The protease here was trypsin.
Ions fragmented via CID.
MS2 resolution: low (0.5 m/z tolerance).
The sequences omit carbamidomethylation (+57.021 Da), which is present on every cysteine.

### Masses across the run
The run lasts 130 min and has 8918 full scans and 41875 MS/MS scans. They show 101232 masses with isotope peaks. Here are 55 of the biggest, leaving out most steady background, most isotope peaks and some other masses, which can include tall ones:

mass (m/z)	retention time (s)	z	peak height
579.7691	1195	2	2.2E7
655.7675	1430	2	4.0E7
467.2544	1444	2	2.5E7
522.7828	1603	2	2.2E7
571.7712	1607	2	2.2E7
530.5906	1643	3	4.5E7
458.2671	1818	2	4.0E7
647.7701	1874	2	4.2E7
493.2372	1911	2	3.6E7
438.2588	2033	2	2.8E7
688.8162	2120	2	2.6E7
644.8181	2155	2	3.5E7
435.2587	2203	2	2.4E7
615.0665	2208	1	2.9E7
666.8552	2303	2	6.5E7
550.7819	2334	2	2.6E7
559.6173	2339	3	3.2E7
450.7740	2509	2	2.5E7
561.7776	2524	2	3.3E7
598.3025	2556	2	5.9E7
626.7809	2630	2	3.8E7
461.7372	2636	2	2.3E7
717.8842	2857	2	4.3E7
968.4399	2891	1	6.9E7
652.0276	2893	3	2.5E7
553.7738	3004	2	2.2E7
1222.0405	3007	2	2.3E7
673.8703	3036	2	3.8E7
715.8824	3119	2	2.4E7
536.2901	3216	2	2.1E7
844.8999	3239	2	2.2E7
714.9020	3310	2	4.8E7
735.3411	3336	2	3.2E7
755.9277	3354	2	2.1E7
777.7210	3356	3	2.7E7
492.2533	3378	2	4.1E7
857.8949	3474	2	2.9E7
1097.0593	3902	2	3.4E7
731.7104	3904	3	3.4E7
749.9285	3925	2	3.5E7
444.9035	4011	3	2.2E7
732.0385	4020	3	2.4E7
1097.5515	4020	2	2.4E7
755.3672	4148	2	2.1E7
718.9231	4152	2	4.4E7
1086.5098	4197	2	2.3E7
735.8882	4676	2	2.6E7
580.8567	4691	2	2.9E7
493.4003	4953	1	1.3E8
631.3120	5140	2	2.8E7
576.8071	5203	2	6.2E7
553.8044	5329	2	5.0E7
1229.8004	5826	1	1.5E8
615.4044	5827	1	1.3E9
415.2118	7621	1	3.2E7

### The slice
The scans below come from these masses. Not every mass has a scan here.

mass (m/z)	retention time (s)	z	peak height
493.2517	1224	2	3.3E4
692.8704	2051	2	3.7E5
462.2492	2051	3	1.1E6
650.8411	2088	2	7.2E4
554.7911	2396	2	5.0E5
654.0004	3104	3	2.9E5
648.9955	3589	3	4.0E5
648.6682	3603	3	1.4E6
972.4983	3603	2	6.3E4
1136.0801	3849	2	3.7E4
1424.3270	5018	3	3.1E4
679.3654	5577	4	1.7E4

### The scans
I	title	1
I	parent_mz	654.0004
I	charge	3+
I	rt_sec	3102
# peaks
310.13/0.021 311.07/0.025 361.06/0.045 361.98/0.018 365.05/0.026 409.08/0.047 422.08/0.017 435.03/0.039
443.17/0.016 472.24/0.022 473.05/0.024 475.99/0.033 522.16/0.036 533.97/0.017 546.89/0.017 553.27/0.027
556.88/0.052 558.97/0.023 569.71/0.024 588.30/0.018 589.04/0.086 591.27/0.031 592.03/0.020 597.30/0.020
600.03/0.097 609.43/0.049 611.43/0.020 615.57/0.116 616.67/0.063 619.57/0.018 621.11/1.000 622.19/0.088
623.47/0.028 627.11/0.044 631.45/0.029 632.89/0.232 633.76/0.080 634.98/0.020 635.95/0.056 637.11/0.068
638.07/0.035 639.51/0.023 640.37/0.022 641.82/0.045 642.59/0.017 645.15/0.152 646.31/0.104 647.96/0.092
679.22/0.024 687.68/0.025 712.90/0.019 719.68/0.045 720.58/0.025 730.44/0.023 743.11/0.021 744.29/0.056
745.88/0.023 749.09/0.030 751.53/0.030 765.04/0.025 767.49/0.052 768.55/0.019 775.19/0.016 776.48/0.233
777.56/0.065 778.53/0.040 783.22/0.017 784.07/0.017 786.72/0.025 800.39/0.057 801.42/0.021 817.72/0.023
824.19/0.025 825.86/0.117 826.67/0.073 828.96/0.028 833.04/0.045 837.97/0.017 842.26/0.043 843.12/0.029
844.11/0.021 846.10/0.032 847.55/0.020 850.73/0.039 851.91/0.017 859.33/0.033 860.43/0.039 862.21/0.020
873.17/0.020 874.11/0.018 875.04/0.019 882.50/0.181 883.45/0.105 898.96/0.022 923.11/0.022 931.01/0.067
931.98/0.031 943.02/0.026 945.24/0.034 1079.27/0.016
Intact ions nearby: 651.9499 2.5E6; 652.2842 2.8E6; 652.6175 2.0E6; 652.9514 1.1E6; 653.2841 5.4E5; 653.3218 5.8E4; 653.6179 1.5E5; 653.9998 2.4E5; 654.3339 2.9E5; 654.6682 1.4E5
Likeliest peptide: VPLVLM(+15.99)NSFNTHDDTLK
Conf.: confident, 99%
Runners-up: none found
Peaks accounted for: b3+ = 310.13; y15+++ or y10++ = 589.04; y5+ = 591.27; y16+++ = 621.11; precursor-H2O+++ = 647.96; y13++ = 776.48; y14++ = 825.86; y15++ = 882.50

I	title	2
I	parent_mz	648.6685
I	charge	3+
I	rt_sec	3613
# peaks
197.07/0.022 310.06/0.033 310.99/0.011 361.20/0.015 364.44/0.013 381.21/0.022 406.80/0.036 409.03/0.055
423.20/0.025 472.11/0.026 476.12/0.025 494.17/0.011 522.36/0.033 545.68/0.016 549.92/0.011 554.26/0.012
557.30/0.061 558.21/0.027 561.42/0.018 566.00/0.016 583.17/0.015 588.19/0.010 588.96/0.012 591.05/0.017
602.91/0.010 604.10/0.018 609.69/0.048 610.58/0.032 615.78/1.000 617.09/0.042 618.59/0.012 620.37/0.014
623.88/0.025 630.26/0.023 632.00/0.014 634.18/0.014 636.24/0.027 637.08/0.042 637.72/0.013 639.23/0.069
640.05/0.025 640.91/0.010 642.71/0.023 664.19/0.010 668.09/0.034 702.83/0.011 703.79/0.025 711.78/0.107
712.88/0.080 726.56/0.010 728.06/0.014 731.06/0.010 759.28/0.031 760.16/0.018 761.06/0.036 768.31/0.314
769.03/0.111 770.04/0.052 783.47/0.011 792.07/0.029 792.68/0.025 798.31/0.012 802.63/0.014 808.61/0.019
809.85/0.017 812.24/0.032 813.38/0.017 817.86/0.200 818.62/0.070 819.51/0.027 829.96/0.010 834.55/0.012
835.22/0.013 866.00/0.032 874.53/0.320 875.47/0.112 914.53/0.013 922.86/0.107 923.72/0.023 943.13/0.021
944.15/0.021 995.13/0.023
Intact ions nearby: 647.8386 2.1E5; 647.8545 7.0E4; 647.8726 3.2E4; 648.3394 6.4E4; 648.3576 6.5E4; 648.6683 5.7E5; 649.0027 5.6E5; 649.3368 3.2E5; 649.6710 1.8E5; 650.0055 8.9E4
Compared with scan 1, the neutral mass is about 16.00 Da lighter. Shared peaks include scan 1's b3+. Moved by the same mass, divided by the ion's charge: scan 1's y13++ to 768.31, y14++ to 817.86, y15++ to 874.53, y16+++ to 615.78.
Likeliest peptide: VPLVLMNSFNTHDDTLK
Conf.: confident, 99%
Runners-up: none found
Peaks accounted for: b2+ = 197.07; b3+ = 310.06; b4+ = 409.03; y8++ = 472.11; y4+ = 476.12; b5+ = 522.36; y16+++ = 615.78; y12++ = 711.78; y13++ = 768.31; y7-NH3+ = 812.24; y7-NH3+ isotope = 813.38; y14++ = 817.86; y15++ = 874.53; y16++ = 922.86

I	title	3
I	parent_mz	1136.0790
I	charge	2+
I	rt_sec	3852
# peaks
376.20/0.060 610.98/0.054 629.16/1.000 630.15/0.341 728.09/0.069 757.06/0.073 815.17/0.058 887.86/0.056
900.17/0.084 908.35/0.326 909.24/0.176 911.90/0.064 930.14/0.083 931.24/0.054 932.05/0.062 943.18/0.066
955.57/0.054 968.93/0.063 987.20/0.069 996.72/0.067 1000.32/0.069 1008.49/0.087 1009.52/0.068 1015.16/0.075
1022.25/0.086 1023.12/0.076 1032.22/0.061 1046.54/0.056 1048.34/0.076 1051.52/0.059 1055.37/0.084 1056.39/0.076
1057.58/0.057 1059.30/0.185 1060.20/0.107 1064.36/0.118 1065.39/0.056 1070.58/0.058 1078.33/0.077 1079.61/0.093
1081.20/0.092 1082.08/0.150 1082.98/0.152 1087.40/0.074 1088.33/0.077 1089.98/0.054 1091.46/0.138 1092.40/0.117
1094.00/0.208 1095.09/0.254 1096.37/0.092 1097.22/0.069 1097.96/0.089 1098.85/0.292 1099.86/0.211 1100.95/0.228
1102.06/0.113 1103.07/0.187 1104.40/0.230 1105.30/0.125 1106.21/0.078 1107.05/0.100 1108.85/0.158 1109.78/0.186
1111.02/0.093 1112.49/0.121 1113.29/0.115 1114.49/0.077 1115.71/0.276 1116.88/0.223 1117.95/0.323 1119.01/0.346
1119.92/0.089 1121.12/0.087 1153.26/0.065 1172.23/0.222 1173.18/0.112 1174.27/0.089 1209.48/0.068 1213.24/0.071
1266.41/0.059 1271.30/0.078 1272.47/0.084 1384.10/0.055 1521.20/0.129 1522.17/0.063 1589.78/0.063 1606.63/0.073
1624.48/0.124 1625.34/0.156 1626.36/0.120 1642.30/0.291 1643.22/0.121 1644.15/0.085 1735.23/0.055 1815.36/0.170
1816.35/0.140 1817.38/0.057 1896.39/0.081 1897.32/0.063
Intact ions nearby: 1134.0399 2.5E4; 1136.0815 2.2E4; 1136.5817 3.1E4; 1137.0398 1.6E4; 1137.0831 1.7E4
Likeliest peptide: LNVEPSSCLVIEDSVPGVTAGK
Conf.: confident, 99%
Runners-up: none found
Peaks accounted for: y4+ = 376.20; y7+ = 629.16; y7+ isotope = 630.15; y8+ = 728.09; y9+ = 815.17; y18++ = 908.35; y10+ = 930.14; y10+ isotope = 931.24; b9+ = 1000.32; y11+ = 1059.30; y11+ isotope = 1060.20; y21++ = 1079.61; b10-H2O+ = 1081.20; y12+ = 1172.23; y12+ isotope = 1173.18; b15-H2O+ = 1624.48

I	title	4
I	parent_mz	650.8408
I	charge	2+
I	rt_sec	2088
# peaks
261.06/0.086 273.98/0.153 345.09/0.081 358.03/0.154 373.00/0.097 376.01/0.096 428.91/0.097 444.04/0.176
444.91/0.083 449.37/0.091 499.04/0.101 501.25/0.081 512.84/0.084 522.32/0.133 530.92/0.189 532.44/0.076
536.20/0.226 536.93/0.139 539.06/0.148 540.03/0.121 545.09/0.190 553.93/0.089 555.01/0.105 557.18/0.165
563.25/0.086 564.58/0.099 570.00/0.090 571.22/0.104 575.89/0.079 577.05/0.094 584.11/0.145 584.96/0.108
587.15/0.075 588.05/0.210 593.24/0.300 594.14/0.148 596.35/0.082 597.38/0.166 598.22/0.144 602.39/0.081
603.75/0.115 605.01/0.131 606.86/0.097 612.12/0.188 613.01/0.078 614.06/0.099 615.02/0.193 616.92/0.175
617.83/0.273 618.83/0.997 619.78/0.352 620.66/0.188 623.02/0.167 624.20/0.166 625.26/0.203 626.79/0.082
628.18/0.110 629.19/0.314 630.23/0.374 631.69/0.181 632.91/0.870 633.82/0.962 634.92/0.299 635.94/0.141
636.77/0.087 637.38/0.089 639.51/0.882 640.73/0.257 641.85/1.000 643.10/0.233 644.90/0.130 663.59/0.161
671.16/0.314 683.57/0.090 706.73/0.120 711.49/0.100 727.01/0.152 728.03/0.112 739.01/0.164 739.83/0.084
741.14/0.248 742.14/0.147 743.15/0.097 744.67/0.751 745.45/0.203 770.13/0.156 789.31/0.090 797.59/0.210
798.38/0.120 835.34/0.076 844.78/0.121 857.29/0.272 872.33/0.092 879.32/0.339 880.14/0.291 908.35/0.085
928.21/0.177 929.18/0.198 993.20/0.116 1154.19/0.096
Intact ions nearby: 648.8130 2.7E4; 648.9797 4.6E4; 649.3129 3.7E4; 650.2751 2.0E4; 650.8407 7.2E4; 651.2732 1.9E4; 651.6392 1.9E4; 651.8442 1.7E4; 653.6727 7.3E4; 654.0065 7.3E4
Likeliest peptide: SGEVASVNPVDVK
Conf.: confident, 99%
Runners-up: none found
Peaks accounted for: b3+ = 273.98; a4+ = 345.09; b4+ = 373.00; b5+ = 444.04; y5+ = 557.18; b7-H2O+ = 612.12; b7-H2O+ isotope = 613.01; b7+ = 630.23; precursor-H2O++ = 641.85; y6+ = 671.16; y8+ = 857.29; y9+ = 928.21

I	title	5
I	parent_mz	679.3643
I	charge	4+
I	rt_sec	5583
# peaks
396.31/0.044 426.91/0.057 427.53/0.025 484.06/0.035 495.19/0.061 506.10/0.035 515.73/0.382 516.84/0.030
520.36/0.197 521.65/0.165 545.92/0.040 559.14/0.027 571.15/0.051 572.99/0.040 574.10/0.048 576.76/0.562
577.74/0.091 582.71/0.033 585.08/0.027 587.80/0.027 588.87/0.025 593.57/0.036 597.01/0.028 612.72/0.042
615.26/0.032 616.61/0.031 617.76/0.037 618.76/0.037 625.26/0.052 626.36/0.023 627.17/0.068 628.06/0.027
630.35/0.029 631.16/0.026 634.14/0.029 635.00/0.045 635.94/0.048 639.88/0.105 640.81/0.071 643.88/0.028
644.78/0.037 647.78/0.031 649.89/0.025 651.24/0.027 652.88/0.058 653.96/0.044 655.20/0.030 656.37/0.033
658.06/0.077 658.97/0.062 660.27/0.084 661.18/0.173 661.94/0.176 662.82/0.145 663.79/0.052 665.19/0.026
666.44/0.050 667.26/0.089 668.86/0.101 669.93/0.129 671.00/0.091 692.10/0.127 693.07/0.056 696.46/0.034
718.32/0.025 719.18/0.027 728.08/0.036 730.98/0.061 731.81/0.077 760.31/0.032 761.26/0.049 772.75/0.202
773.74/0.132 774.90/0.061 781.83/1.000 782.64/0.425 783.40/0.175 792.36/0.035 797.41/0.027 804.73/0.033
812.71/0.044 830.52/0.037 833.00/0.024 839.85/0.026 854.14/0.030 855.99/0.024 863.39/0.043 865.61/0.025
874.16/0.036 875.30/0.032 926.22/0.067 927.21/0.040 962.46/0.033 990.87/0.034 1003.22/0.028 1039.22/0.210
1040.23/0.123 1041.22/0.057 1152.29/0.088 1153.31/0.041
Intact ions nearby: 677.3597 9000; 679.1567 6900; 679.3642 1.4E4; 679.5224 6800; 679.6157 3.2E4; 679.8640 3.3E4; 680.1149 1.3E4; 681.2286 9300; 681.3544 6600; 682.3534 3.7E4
Likeliest peptide: LLIDNVEELLPIVYTPTVGEACQK
Conf.: likely, 70%
Runners-up: ILIDNVEELLPIVYTPTVGEACQK - unlikely, 30%
The sequence fits with Ile and with Leu.
Peaks accounted for, assuming the first: y4+ = 506.10; b9++ = 520.36; b10++ = 576.76; y5+ = 635.00; y6+ = 692.10; y6+ isotope = 693.07; y14-H2O++ = 772.75; y14++ = 781.83; b8+ = 926.22; b8+ isotope = 927.21; b9+ = 1039.22; b9+ isotope = 1040.23; b10+ = 1152.29; b10+ isotope = 1153.31

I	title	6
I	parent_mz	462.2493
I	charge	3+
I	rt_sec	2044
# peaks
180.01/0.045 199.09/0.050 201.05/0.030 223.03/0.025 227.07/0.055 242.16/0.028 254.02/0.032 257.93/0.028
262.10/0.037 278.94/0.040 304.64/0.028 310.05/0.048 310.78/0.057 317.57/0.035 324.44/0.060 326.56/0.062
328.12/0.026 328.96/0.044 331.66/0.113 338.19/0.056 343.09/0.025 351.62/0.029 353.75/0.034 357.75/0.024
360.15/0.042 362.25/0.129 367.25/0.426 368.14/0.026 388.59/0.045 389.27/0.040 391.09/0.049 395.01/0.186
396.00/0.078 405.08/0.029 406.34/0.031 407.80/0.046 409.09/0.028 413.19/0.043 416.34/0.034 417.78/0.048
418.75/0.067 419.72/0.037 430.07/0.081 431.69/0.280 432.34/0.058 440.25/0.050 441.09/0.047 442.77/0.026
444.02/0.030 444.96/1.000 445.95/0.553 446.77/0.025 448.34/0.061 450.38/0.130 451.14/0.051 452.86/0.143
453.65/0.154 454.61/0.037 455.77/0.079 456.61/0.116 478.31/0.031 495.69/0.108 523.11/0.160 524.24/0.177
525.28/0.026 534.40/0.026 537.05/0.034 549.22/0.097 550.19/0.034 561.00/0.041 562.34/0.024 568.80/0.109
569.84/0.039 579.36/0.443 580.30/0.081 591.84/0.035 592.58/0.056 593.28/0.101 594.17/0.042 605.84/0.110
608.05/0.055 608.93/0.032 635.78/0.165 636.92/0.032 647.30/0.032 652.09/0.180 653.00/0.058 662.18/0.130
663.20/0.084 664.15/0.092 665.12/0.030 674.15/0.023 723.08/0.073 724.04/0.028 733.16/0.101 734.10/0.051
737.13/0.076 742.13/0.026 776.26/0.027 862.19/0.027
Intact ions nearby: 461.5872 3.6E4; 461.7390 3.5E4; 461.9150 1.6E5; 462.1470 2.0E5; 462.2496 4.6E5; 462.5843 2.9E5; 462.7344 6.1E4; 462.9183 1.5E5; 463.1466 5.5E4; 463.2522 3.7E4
Likeliest peptide: HQIVALAEQGYR
Conf.: confident, 99%
Runners-up: none found
Peaks accounted for: b6++ = 331.66; y6++ = 362.25; b7++ = 367.25; y3+ = 395.01; b8++ = 431.69; y8-H2O++ = 444.96; b9++ = 495.69; y4+ = 523.11; b10++ = 524.24; b5+ = 549.22; b5+ isotope = 550.19; b11++ = 605.84; y5+ = 652.09; y5+ isotope = 653.00; b6+ = 662.18; y6+ = 723.08; y6+ isotope = 724.04; b7+ = 733.16; b7+ isotope = 734.10

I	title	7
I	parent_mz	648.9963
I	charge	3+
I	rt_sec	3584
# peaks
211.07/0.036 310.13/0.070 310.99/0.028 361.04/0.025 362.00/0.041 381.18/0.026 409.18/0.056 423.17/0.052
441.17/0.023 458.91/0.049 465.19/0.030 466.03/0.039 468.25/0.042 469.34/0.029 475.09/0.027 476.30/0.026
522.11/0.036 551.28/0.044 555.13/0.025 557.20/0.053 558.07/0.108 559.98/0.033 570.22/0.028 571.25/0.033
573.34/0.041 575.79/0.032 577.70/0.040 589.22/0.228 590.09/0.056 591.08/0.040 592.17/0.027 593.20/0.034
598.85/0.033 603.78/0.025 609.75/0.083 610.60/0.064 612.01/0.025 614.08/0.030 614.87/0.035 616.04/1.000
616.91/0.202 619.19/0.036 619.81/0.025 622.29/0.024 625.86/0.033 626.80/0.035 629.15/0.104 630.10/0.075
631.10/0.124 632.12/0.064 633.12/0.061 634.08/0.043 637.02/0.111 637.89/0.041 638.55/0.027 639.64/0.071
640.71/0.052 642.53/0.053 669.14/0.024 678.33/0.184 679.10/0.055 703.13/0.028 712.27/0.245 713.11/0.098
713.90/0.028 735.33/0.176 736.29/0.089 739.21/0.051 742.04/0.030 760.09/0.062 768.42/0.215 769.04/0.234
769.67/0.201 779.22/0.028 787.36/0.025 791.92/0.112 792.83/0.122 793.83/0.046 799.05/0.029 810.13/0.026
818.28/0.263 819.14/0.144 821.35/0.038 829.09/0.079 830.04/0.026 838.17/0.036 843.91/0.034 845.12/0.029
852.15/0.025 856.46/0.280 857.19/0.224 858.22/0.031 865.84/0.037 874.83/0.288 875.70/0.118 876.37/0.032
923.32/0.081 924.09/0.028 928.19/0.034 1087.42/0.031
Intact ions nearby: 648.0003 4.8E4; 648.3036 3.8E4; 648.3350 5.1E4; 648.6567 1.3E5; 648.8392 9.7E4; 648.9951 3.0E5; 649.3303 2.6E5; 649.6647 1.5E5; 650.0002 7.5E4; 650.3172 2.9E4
Compared with scan 2, the neutral mass is about 0.98 Da heavier. Recurring here: scan 2's b3+, b4+, y12++, y14++, y15++, y16++ and y16+++.
Likeliest peptide: VPLVLMN(+0.98)SFNTHDDTLK
Conf.: probable, 90%
Runners-up: VPLVLMNSFN(+0.98)THDDTLK - unlikely, 5%
The peaks do not settle the modification site.
Peaks accounted for, assuming the first: b3+ = 310.13; b4+ = 409.18; y10++ = 589.22; b11++ = 609.75; y16+++ = 616.04; b12++ = 678.33; y12++ = 712.27; b13++ = 735.33; b7+ = 768.42; y13++ = 769.04; b14++ = 792.83; y14++ = 818.28; y15++ = 874.83; y16++ = 923.32

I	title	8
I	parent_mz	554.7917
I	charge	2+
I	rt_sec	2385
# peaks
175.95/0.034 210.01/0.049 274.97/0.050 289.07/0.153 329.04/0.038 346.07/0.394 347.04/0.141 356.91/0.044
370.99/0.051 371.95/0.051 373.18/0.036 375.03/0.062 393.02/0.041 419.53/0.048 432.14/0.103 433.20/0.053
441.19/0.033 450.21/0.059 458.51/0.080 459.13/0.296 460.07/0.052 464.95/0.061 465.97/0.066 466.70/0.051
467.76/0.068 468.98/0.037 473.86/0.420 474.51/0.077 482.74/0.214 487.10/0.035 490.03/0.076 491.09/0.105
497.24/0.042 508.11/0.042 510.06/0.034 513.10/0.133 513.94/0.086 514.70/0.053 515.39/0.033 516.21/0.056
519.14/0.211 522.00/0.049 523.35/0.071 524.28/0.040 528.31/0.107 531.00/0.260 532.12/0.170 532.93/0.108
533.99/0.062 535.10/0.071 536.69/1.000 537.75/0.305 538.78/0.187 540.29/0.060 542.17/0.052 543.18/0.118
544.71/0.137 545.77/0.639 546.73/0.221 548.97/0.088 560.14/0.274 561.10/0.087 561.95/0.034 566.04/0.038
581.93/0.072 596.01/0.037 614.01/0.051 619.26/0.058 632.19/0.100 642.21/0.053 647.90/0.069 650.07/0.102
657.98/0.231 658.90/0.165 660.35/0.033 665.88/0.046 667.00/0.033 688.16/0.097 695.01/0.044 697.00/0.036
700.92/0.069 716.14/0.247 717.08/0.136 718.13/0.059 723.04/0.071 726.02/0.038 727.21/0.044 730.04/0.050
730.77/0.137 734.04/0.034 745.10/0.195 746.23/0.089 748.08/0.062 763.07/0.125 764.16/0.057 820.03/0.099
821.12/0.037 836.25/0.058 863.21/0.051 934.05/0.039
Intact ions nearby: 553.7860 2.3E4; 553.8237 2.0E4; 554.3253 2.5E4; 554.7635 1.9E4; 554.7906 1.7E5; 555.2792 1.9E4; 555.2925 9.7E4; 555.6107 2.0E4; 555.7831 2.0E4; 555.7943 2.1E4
Likeliest peptide: GSTFGVTIGNR
Conf.: confident, 99%
Runners-up: none found
Peaks accounted for: y2+ = 289.07; y3-NH3+ = 329.04; y3+ = 346.07; b4-H2O+ = 375.03; b4+ = 393.02; y8++ or b5-H2O+ = 432.14; y4+ = 459.13; y4+ isotope = 460.07; y9-H2O++ = 473.86; y9++ = 482.74; b6-H2O+ = 531.00; y5-H2O+ = 542.17; y5-NH3+ = 543.18; precursor-H2O++ = 545.77; b6+ = 548.97; y5+ = 560.14; y5+ isotope = 561.10; b7-H2O+ = 632.19; y6-NH3+ = 642.21; b7+ = 650.07; y7+ = 716.14; y7+ isotope = 717.08; b8-H2O+ = 745.10; b8-H2O+ isotope = 746.23; b8+ = 763.07; b8+ isotope = 764.16

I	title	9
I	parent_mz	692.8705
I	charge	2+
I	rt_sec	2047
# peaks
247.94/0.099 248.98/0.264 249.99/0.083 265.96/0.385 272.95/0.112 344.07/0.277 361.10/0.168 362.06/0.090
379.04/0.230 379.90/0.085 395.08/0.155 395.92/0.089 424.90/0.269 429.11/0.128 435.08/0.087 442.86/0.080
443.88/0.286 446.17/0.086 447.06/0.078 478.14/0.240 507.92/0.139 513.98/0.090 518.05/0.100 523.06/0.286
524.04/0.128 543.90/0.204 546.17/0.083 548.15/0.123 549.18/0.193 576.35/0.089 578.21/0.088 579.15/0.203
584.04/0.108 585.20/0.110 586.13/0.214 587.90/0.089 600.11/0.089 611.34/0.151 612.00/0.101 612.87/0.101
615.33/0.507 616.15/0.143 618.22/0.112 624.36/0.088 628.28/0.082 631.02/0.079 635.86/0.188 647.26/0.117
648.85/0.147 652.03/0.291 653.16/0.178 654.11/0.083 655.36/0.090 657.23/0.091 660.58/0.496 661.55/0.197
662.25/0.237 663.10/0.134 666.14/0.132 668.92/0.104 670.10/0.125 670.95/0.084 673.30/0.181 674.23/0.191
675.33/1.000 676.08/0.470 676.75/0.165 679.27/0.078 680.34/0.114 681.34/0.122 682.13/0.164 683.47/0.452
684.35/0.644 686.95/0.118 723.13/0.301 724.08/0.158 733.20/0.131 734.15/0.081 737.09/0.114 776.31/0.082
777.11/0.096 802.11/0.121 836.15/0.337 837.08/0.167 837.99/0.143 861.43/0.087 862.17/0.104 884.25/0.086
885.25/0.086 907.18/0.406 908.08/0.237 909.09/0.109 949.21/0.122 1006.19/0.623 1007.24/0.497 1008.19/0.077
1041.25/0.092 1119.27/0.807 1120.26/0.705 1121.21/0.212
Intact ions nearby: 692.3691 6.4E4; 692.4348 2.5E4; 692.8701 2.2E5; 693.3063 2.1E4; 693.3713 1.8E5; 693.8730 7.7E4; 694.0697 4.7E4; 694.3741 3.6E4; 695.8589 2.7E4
The same neutral mass as scan 6, at another charge and at about the same time. Shared peaks include scan 6's b5+, b6+, b7+, y3+, y4+, y5+ and y6+.
Likeliest peptide: HQIVALAEQGYR
Conf.: confident, 99%
Runners-up: none found
Peaks accounted for: b2-H2O+ = 247.94; b2-NH3+ = 248.98; b2+ = 265.96; b3-H2O+ = 361.10; b3+ = 379.04; b3+ isotope = 379.90; y3+ = 395.08; b4+ = 478.14; y4+ = 523.06; y4+ isotope = 524.04; b5+ = 549.18; y5+ = 652.03; b6+ = 662.25; b6+ isotope = 663.10; precursor-H2O++ = 683.47; y6+ = 723.13; y6+ isotope = 724.08; b7+ = 733.20; b7+ isotope = 734.15; y7+ = 836.15; y7+ isotope = 837.08; b8+ = 862.17; y8+ = 907.18; y8+ isotope = 908.08; y9+ = 1006.19; y9+ isotope = 1007.24; y10+ = 1119.27; y10+ isotope = 1120.26

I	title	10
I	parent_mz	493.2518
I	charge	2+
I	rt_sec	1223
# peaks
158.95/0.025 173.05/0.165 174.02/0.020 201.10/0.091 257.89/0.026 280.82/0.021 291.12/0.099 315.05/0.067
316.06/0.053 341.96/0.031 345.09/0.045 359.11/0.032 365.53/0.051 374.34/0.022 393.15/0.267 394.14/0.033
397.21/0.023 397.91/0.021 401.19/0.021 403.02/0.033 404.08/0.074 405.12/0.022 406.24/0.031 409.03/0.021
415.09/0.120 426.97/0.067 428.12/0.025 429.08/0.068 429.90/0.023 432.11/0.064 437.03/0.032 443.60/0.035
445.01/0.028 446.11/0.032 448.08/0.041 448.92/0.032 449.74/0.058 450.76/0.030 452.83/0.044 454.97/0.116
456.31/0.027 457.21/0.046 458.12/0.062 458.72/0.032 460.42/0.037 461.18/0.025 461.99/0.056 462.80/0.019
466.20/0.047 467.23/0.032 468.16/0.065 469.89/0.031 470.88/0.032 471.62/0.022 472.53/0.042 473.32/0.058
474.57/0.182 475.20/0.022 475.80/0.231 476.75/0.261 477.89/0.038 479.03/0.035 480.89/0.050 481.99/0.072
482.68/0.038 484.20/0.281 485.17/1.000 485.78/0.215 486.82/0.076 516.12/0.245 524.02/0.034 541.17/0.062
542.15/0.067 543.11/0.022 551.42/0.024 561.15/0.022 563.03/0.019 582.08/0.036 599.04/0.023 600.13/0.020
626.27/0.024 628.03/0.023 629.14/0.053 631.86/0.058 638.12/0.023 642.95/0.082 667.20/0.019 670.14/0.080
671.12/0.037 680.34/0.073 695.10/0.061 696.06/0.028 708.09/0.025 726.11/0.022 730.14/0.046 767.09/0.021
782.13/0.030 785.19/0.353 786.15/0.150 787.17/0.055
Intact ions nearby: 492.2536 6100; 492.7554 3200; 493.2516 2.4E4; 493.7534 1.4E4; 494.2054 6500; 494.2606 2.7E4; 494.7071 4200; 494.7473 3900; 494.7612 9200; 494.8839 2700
Likeliest peptide: SLDEHLSGK
Conf.: confident, 99%
Runners-up: none found
Peaks accounted for: a2+ = 173.05; b2+ = 201.10; y3+ = 291.12; y7++ = 393.15; y4+ = 404.08; y4+ isotope = 405.12; b4+ = 445.01; precursor-H2O++ = 484.20; precursor-NH3++ = 485.17; y5+ = 541.17; b5+ = 582.08; b6+ = 695.10; b6+ isotope = 696.06; b7+ = 782.13; y7+ = 785.19; y7+ isotope = 786.15

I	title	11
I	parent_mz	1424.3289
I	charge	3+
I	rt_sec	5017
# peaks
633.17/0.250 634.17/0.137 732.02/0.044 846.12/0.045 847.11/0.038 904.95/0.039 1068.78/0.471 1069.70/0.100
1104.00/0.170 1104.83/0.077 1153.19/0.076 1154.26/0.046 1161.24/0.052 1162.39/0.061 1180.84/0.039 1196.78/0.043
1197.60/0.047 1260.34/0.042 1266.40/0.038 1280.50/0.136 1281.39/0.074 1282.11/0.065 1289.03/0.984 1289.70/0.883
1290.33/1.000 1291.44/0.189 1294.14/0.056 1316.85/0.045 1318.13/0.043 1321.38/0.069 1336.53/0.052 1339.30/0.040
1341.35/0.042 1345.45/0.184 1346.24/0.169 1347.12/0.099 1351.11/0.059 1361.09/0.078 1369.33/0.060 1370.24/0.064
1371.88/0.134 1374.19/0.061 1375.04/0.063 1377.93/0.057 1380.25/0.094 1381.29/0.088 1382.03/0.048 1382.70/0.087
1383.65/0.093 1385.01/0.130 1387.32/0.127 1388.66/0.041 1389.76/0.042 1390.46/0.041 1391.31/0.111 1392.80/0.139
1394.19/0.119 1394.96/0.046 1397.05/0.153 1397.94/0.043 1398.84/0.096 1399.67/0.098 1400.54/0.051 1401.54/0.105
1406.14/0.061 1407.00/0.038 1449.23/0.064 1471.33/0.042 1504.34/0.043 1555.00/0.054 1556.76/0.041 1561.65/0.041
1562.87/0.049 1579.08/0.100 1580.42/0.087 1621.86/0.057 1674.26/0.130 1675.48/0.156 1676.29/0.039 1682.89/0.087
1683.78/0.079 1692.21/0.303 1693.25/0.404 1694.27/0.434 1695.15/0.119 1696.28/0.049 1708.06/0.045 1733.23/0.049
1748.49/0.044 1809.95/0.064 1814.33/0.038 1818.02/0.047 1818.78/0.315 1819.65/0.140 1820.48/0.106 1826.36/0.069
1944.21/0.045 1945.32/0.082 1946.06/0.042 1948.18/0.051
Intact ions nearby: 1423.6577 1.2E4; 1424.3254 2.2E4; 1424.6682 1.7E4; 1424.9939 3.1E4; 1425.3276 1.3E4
Likeliest peptide: not identified

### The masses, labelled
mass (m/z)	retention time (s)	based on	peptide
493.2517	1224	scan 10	SLDEHLSGK
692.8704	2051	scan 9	HQIVALAEQGYR
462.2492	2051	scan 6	HQIVALAEQGYR
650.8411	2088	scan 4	SGEVASVNPVDVK
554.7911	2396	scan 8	GSTFGVTIGNR
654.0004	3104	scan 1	VPLVLM(+15.99)NSFNTHDDTLK
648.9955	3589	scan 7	VPLVLMN(+0.98)SFNTHDDTLK (site uncertain)
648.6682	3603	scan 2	VPLVLMNSFNTHDDTLK
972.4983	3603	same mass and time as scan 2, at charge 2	VPLVLMNSFNTHDDTLK
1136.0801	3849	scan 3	LNVEPSSCLVIEDSVPGVTAGK
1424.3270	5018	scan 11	not assigned
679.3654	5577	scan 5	LLIDNVEELLPIVYTPTVGEACQK (I or L uncertain)